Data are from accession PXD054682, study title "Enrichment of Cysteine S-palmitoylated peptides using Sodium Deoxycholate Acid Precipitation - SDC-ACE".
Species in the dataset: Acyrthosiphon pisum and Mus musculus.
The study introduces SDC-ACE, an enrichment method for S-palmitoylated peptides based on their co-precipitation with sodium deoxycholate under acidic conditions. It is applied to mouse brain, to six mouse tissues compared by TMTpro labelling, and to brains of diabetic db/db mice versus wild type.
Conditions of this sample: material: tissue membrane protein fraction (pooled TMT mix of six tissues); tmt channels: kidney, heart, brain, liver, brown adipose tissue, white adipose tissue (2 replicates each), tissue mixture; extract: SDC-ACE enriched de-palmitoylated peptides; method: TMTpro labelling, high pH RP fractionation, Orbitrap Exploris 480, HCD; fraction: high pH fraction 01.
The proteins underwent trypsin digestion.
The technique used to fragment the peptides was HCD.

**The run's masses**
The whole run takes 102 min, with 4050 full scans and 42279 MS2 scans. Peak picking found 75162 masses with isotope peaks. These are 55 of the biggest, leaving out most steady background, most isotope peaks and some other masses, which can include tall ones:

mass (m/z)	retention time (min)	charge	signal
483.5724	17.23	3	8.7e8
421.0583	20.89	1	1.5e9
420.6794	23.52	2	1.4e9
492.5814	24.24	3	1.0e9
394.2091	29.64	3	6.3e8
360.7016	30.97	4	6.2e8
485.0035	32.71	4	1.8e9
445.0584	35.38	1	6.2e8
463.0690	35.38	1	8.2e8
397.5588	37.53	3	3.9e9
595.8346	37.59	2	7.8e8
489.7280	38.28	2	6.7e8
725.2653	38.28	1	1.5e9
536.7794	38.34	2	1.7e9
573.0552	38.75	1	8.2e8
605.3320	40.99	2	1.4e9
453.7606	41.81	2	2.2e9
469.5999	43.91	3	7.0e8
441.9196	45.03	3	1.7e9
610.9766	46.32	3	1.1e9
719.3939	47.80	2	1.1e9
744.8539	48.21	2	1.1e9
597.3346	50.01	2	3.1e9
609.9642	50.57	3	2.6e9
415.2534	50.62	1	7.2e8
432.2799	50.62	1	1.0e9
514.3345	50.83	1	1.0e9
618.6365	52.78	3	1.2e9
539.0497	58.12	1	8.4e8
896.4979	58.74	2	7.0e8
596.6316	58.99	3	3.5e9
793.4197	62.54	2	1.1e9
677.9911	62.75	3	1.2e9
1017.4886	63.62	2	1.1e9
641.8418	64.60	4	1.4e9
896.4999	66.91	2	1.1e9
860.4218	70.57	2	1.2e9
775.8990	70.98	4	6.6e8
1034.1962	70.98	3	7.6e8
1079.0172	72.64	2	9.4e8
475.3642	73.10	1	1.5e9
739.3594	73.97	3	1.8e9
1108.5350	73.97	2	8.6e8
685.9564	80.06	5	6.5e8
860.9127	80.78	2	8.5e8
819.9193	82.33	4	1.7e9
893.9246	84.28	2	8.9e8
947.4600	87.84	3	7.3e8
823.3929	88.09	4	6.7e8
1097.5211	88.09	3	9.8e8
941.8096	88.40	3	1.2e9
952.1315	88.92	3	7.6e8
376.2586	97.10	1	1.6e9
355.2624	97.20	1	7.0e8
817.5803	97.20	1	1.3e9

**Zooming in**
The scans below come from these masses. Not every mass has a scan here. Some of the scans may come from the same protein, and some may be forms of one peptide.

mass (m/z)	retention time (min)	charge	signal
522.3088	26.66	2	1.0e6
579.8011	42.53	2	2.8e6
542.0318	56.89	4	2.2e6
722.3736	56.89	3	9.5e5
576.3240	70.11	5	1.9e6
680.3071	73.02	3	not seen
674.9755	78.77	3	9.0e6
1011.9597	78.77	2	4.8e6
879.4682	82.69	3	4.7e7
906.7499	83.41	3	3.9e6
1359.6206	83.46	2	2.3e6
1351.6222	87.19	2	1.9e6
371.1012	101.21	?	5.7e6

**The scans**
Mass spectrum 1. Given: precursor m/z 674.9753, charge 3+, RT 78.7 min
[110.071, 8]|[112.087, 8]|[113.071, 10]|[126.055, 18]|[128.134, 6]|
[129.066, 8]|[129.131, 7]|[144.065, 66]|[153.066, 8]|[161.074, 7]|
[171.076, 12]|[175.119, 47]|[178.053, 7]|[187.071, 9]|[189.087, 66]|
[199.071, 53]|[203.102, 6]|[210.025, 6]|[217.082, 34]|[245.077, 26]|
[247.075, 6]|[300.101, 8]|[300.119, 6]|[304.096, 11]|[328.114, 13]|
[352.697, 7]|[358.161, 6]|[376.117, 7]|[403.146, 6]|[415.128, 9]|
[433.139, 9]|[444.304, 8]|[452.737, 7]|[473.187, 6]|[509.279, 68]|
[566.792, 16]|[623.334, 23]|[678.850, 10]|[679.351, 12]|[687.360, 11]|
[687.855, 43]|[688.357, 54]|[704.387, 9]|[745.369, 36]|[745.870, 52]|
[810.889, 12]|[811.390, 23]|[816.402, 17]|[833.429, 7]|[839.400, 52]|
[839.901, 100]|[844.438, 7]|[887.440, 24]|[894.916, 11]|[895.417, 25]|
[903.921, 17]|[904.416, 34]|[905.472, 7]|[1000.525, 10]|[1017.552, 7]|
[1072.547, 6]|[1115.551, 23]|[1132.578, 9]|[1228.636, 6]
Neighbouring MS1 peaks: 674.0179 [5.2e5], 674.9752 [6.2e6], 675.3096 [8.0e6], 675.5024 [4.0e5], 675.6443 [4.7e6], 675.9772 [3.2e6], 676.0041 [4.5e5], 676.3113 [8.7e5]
Possible sequences:
1. DTEGMDEIDLAEMELRR [almost certain]
Assignments:
- 112.087: immonium R-NH3
- 175.119: y1
- 187.071: int. EG
- 189.087: a2
- 199.071: b2-H2O
- 217.082: b2
- 245.077: int. DE
- 247.075: int. MD
- 304.096: int. GMD
- 328.114: b3-H2O
- 352.697: y5++
- 358.161: int. DEI
- 376.117: int. MDE
- 403.146: b4
- 433.139: int. EGMD
- 444.304: y3
- 452.737: y7++
- 473.187: int. DEID
- 509.279: y8++
- 566.792: y9++
- 623.334: y10++
- 678.850: y11-H2O++
- 679.351: y11-H2O++ iso1
- 687.360: y5-NH3
- 687.855: y11++
- 688.357: y11++ iso1
- 704.387: y5
- 745.369: y12++
- 745.870: y12++ iso1
- 810.889: y13++
- 816.402: y6-NH3
- 833.429: y6
- 839.400: y14++
- 839.901: y14++ iso1
- 887.440: y7-NH3
- 894.916: y15-H2O++
- 903.921: y15++
- 904.416: y15++ iso1
- 1000.525: y8-NH3
- 1017.552: y8
- 1115.551: y9-NH3
- 1132.578: y9
- 1228.636: y10-NH3

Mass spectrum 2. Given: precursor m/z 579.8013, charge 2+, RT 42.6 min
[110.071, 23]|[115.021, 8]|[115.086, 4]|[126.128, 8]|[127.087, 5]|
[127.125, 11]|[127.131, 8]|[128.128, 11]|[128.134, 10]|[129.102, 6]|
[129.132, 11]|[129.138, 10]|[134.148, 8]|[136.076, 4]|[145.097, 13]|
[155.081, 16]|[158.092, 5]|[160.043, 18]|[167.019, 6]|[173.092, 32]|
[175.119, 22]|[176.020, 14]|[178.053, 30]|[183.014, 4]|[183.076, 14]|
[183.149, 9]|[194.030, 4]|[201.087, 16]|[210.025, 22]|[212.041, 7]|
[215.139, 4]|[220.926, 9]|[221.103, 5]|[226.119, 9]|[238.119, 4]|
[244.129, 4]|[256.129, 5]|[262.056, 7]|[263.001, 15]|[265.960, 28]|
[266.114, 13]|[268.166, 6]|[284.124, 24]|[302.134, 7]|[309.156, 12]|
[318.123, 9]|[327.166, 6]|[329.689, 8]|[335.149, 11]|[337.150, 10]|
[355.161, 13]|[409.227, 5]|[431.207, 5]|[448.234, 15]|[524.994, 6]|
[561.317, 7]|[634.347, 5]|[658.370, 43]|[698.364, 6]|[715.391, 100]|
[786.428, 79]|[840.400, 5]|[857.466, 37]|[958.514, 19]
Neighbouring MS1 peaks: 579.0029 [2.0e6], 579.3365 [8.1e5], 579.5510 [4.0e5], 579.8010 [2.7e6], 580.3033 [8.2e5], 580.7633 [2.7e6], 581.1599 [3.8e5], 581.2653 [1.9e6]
Possible sequences:
1. EATAAGPIIC(cam)R [almost certain]
Assignments:
- 127.087: int. GP-CO
- 155.081: int. GP
- 158.092: y1-NH3
- 173.092: a2
- 175.119: y1
- 183.076: b2-H2O
- 201.087: b2
- 226.119: int. AGP
- 244.129: int. ATA
- 268.166: int. GPI
- 284.124: b3-H2O
- 302.134: b3
- 318.123: y2-NH3
- 329.689: y5++
- 335.149: y2
- 355.161: b4-H2O
- 431.207: y3-NH3
- 448.234: y3
- 561.317: y4
- 658.370: y5
- 698.364: y6-NH3
- 715.391: y6
- 786.428: y7
- 857.466: y8
- 958.514: y9

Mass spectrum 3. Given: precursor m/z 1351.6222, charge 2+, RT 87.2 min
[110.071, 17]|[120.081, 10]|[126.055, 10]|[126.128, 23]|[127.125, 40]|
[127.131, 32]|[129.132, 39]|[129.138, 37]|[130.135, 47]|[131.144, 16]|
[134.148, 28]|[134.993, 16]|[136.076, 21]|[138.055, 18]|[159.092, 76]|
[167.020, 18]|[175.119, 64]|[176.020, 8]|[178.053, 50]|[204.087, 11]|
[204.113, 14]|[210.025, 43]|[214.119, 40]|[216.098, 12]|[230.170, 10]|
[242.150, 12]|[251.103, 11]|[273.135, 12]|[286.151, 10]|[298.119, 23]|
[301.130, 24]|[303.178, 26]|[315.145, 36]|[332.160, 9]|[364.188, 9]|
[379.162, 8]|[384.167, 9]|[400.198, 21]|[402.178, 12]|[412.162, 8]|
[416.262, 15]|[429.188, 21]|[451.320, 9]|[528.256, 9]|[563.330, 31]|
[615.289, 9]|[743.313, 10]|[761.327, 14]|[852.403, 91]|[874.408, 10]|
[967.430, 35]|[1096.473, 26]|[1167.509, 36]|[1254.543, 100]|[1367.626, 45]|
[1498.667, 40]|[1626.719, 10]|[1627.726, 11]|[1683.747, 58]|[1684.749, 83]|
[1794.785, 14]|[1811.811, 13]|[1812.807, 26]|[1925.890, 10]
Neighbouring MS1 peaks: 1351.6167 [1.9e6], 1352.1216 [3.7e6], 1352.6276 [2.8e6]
Possible sequences:
1. VNWQSYLQGQMISAEDC(cam)EFIQR [almost certain]
Assignments:
- 120.081: immonium F
- 136.076: immonium Y
- 159.092: immonium W
- 175.119: y1
- 214.119: b2
- 216.098: int. QS
- 242.150: int. LQ
- 251.103: int. SY
- 273.135: int. NW-CO
- 286.151: y2-NH3
- 301.130: int. NW
- 303.178: y2
- 315.145: int. WQ
- 364.188: int. SYL
- 379.162: int. QSY
- 384.167: int. WQS-H2O
- 400.198: b3
- 402.178: int. WQS
- 416.262: y3
- 429.188: int. NWQ
- 528.256: b4
- 563.330: y4
- 615.289: b5
- 761.327: b6-NH3
- 852.403: y6
- 874.408: b7-NH3
- 967.430: y7
- 1096.473: y8
- 1167.509: y9
- 1254.543: y10
- 1367.626: y11
- 1498.667: y12
- 1626.719: y13
- 1627.726: y13 iso1
- 1683.747: y14
- 1684.749: y14 iso1
- 1794.785: y15-NH3
- 1811.811: y15
- 1812.807: y15 iso1

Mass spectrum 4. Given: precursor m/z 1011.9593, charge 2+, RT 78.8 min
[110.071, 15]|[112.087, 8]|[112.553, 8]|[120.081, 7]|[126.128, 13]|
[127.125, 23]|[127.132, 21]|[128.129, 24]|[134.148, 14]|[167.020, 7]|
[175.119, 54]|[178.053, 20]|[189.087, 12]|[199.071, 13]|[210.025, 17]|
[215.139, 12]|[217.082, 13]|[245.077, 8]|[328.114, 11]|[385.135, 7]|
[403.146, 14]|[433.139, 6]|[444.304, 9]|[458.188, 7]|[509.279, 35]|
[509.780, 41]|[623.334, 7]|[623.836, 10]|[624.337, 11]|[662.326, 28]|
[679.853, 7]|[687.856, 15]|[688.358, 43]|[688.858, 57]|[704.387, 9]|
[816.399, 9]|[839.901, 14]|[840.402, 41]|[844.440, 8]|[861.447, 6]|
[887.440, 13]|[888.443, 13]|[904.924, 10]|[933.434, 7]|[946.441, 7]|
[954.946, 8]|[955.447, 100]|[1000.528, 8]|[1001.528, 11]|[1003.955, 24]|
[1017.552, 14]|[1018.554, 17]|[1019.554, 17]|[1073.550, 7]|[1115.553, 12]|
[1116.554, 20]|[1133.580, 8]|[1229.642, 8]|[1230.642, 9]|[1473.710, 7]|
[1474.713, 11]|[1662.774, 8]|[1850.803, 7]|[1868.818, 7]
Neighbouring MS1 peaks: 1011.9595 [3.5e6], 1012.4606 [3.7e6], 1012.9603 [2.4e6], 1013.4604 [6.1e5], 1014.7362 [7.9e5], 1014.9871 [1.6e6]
Same neutral mass as scan 1, in a different charge state and at about the same time. Recurring here: scan 1's b4, y1, y3, y5, y8, y8++, y10++ and y11++.
Possible sequences:
1. DTEGMDEIDLAEMELRR [almost certain]
Assignments:
- 112.087: immonium R-NH3
- 175.119: y1
- 189.087: a2
- 199.071: b2-H2O
- 217.082: b2
- 328.114: b3-H2O
- 385.135: b4-H2O
- 403.146: b4
- 433.139: int. EGMD
- 444.304: y3
- 509.279: y8++
- 509.780: y8++ iso1
- 623.334: y10++
- 623.836: y10++ iso1
- 624.337: y10++ iso2
- 687.856: y11++
- 704.387: y5
- 816.399: y6-NH3
- 887.440: y7-NH3
- 888.443: y7-NH3 iso1
- 1000.528: y8-NH3
- 1017.552: y8
- 1018.554: y8 iso1
- 1019.554: y8 iso2
- 1115.553: y9-NH3

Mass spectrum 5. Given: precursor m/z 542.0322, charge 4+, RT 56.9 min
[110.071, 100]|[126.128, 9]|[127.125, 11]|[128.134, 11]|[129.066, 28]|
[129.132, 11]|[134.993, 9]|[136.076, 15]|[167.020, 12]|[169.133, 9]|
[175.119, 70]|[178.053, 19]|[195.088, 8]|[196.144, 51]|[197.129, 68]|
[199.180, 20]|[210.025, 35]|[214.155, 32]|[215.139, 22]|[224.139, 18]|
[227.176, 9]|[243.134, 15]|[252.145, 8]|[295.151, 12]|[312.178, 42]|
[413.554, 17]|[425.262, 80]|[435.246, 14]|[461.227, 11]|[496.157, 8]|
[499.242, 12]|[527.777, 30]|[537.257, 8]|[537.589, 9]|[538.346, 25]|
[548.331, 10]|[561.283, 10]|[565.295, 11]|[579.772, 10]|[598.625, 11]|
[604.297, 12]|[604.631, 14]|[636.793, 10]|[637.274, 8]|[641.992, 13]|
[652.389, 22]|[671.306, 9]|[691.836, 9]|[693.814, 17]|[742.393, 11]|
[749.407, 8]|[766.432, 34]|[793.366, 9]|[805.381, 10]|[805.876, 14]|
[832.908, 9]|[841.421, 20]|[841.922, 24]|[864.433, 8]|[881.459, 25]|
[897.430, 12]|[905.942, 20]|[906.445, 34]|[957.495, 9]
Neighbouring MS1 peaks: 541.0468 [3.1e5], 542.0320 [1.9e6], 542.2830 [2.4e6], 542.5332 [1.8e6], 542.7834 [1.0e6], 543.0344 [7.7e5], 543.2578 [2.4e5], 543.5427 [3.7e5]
Possible sequences:
1. QILEALRYC(cam)HDNNIIHR [almost certain]
Assignments:
- 110.071: immonium H
- 136.076: immonium Y
- 175.119: y1
- 199.180: int. IL-CO
- 214.155: a2
- 215.139: int. LE-CO
- 224.139: b2-H2O
- 227.176: int. IL
- 243.134: int. LE
- 295.151: y2-NH3
- 312.178: y2
- 425.262: y3
- 538.346: y4
- 561.283: y13+++
- 565.295: b9-H2O++
- 604.297: y14+++
- 604.631: y14+++ iso1
- 641.992: y15+++
- 652.389: y5
- 671.306: y10++
- 691.836: b11-NH3++
- 749.407: y6-NH3
- 766.432: y6
- 805.381: b13-H2O++
- 805.876: b13-NH3++
- 832.908: y13-NH3++
- 841.421: y13++
- 841.922: y13++ iso1
- 864.433: y7-NH3
- 881.459: y7
- 897.430: y14-NH3++
- 905.942: y14++
- 906.445: y14++ iso1

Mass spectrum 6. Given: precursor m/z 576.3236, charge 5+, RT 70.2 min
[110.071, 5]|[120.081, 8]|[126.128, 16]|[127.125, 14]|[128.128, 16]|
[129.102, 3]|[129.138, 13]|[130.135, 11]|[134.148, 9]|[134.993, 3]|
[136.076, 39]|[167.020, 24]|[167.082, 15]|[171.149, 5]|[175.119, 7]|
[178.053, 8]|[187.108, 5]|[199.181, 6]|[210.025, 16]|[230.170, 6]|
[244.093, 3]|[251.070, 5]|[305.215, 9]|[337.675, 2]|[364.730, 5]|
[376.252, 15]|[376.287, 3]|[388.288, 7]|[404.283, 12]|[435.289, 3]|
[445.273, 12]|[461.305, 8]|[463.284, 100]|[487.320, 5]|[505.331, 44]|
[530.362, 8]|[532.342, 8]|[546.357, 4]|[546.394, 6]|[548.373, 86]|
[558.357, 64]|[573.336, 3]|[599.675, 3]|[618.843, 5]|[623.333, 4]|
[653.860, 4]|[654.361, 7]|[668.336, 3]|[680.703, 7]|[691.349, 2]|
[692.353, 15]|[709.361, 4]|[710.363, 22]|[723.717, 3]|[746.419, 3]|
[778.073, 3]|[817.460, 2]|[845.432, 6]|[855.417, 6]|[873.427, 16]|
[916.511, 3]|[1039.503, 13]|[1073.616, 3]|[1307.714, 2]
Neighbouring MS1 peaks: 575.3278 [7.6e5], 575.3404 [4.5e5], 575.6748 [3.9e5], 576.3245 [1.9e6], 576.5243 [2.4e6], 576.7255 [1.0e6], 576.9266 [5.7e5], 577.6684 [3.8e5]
Possible sequences: unknown

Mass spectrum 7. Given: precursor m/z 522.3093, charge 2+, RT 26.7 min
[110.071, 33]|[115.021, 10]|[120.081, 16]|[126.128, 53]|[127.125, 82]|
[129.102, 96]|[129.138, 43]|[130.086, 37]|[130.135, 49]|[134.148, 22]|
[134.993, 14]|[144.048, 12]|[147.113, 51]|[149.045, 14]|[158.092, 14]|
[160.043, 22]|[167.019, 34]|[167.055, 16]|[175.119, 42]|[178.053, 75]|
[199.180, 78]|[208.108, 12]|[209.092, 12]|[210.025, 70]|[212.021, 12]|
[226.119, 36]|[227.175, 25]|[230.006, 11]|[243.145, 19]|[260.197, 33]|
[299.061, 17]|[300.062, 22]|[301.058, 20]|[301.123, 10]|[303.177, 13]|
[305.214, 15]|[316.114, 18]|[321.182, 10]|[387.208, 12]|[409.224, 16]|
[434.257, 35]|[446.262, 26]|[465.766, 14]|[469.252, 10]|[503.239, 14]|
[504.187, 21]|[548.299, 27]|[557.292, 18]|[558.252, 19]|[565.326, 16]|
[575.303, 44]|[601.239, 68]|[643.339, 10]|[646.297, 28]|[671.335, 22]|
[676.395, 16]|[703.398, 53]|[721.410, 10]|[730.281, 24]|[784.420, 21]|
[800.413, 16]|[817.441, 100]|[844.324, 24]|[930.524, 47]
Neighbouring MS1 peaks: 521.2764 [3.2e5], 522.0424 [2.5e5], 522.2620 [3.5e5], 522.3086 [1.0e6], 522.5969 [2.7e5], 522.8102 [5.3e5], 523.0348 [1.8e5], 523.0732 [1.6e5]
Possible sequences:
1. ILNKEGEIK [almost certain]
Assignments:
- 129.102: y1-H2O
- 130.086: y1-NH3
- 147.113: y1
- 199.180: a2
- 227.175: b2
- 260.197: y2
- 316.114: int. EGE
- 409.224: y7++
- 446.262: y4
- 465.766: y8++
- 557.292: y5-H2O
- 575.303: y5
- 703.398: y6
- 784.420: b7
- 800.413: y7-NH3
- 817.441: y7
- 930.524: y8

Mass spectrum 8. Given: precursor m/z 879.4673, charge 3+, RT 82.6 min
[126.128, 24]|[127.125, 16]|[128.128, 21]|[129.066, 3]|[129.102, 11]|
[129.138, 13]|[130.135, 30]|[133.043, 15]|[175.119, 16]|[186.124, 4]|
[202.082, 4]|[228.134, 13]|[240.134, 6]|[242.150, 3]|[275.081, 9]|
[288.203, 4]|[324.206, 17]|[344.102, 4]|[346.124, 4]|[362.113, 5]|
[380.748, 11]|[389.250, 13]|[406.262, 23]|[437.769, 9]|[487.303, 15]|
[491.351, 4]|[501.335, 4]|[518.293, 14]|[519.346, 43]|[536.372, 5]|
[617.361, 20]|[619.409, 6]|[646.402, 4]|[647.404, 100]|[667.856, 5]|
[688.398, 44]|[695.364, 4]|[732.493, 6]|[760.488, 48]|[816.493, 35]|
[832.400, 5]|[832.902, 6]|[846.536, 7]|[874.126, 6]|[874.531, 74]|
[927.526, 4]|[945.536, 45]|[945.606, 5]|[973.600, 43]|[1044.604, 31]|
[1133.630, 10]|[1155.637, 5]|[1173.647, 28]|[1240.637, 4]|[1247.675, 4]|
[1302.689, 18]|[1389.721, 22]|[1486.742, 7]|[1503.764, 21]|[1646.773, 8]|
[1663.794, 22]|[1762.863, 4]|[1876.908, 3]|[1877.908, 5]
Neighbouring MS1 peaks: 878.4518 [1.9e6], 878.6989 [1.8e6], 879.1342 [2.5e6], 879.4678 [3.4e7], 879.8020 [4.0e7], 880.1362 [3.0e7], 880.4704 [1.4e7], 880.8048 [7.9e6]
Possible sequences: no peptide assigned

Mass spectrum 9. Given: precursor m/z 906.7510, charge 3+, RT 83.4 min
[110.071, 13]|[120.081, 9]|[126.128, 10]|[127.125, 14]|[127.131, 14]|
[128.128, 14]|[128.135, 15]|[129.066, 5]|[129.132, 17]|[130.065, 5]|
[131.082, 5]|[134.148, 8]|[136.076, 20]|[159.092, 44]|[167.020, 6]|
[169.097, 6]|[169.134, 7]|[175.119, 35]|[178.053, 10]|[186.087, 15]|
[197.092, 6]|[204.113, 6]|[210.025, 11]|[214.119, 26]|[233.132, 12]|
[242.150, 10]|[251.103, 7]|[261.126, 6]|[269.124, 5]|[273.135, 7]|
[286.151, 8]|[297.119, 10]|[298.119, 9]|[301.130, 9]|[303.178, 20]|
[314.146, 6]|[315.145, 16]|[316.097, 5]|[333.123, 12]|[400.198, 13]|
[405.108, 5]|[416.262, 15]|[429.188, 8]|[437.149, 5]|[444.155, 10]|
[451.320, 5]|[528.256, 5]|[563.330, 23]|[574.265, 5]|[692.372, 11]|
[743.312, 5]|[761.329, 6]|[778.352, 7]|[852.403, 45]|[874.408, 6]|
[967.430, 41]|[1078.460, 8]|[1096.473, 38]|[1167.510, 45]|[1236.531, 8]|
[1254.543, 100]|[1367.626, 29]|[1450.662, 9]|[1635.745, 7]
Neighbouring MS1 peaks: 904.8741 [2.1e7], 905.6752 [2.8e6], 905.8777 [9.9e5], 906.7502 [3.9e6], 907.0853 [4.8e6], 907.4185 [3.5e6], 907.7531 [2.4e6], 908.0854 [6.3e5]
Relative to scan 3, the neutral mass is about 16.00 Da heavier. The peaks in common include scan 3's y3, y4, y6, y7, y8, y9, y10 and y11.
Possible sequences:
1. VNWQSYLQGQM(ox)ISAEDC(cam)EFIQR [almost certain]
Assignments:
- 120.081: immonium F
- 136.076: immonium Y
- 159.092: immonium W
- 175.119: y1
- 186.087: int. QG
- 197.092: b2-NH3
- 214.119: b2
- 233.132: int. M(ox)I-CO
- 242.150: int. LQ
- 251.103: int. SY
- 261.126: int. M(ox)I
- 273.135: int. NW-CO
- 286.151: y2-NH3
- 301.130: int. NW
- 303.178: y2
- 314.146: int. QGQ
- 315.145: int. WQ
- 333.123: int. GQM(ox)
- 400.198: b3
- 405.108: int. EDC(cam)
- 416.262: y3
- 429.188: int. NWQ
- 437.149: int. C(cam)EF
- 528.256: b4
- 563.330: y4
- 692.372: y5
- 761.329: b6-NH3
- 778.352: b6
- 852.403: y6
- 874.408: b7-NH3
- 967.430: y7
- 1078.460: y8-H2O
- 1096.473: y8
- 1167.510: y9
- 1236.531: y10-H2O
- 1254.543: y10
- 1367.626: y11
- 1450.662: y12-CH4SO
- 1635.745: y14-CH4SO

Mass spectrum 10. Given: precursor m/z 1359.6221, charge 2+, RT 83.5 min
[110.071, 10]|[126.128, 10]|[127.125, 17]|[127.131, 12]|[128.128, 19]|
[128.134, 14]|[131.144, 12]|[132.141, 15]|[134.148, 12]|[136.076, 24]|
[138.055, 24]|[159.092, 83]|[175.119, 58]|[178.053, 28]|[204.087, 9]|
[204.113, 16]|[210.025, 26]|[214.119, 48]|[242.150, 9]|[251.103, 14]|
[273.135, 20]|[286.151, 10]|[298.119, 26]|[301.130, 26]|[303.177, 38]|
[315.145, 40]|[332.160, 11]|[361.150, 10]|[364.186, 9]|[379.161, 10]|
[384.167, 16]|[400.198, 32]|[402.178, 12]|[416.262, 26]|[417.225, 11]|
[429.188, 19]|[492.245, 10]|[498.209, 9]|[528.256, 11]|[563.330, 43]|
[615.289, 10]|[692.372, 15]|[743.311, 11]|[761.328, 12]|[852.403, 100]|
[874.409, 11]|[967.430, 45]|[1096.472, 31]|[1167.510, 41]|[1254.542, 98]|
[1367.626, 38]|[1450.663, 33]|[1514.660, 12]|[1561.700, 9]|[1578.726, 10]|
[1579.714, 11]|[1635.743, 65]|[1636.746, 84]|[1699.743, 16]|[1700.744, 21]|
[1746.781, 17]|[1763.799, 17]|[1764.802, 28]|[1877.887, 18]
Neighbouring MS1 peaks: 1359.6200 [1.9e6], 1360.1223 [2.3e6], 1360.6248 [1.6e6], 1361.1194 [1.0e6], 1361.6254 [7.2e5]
Same neutral mass as scan 9, at another charge and at about the same time. Recurring here: scan 9's y4, y5, y6, y7, y8, y9, y10 and y11.
Possible sequences:
1. VNWQSYLQGQM(ox)ISAEDC(cam)EFIQR [almost certain]
Assignments:
- 136.076: immonium Y
- 159.092: immonium W
- 175.119: y1
- 214.119: b2
- 242.150: int. LQ
- 251.103: int. SY
- 273.135: int. NW-CO
- 286.151: y2-NH3
- 301.130: int. NW
- 303.177: y2
- 315.145: int. WQ
- 361.150: int. QSY-H2O
- 364.186: int. SYL
- 379.161: int. QSY
- 384.167: int. WQS-H2O
- 400.198: b3
- 402.178: int. WQS
- 416.262: y3
- 429.188: int. NWQ
- 492.245: int. QSYL
- 528.256: b4
- 563.330: y4
- 615.289: b5
- 692.372: y5
- 761.328: b6-NH3
- 852.403: y6
- 874.409: b7-NH3
- 967.430: y7
- 1096.472: y8
- 1167.510: y9
- 1254.542: y10
- 1367.626: y11
- 1450.663: y12-CH4SO
- 1514.660: y12
- 1578.726: y13-CH4SO
- 1635.743: y14-CH4SO
- 1636.746: y14-CH4SO iso1
- 1699.743: y14
- 1700.744: y14 iso1
- 1763.799: y15-CH4SO
- 1764.802: y15-CH4SO iso1

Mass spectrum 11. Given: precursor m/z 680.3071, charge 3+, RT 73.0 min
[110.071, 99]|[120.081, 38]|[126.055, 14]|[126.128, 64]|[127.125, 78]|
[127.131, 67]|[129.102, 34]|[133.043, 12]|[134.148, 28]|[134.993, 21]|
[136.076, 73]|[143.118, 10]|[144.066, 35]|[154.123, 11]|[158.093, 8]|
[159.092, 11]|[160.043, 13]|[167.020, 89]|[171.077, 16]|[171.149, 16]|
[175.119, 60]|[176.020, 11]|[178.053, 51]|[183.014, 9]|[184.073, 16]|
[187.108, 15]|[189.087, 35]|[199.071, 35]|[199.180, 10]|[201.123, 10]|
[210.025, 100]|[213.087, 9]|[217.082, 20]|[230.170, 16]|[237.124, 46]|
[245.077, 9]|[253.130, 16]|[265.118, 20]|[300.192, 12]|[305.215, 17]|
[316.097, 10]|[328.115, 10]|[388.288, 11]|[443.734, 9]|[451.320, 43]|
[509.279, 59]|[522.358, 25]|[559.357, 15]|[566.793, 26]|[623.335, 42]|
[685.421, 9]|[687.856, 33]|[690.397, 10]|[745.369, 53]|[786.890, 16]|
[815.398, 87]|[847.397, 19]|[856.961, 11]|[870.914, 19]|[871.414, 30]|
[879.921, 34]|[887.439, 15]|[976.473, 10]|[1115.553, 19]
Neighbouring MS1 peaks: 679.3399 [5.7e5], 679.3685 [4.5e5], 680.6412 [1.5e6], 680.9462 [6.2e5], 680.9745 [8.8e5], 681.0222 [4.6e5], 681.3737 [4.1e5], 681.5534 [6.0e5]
Compared with scan 1, the neutral mass is about 16.00 Da heavier. Shared peaks include that scan's b2, y1, y8++, y9++, y10++, y11++ and y12++. Shifted by that mass, divided by the ion's charge: that scan's y14++ to 847.397.
Possible sequences:
1. DTEGM(ox)DEIDLAEMELRR [almost certain]
Assignments:
- 158.093: y1-NH3
- 175.119: y1
- 189.087: a2
- 199.071: b2-H2O
- 217.082: b2
- 328.115: b3-H2O
- 443.734: y7-H2O++
- 509.279: y8++
- 566.793: y9++
- 623.335: y10++
- 687.856: y11++
- 745.369: y12++
- 815.398: y14-CH4SO++
- 847.397: y14++
- 887.439: y7-NH3
- 1115.553: y9-NH3

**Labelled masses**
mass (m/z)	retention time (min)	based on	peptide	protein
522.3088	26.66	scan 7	ILNKEGEIK	Atp2b4
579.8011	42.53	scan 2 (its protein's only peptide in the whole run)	EATAAGPIIC(cam)R	Slc2a13 (rests on one peptide)
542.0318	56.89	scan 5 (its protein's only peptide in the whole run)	QILEALRYC(cam)HDNNIIHR	Cask (rests on one peptide)
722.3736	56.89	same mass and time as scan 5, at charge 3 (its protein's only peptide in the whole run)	QILEALRYC(cam)HDNNIIHR	Cask (rests on one peptide)
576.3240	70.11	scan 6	unknown	-
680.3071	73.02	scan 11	DTEGM(ox)DEIDLAEMELRR	Atp2b4
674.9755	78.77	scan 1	DTEGMDEIDLAEMELRR	Atp2b4
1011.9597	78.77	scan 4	DTEGMDEIDLAEMELRR	Atp2b4
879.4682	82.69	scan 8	unknown	-
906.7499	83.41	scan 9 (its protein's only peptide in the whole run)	VNWQSYLQGQM(ox)ISAEDC(cam)EFIQR	Atp6v1h (rests on one peptide)
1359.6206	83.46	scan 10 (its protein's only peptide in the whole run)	VNWQSYLQGQM(ox)ISAEDC(cam)EFIQR	Atp6v1h (rests on one peptide)
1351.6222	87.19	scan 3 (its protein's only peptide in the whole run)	VNWQSYLQGQMISAEDC(cam)EFIQR	Atp6v1h (rests on one peptide)
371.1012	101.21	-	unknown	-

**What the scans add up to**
- Scans 1, 4, 7 and 11: 2 peptides of Plasma membrane calcium-transporting ATPase 4 (Atp2b4, Q6Q477). These scans cover residues 605-613 and 1073-1089 of its 1205 residues.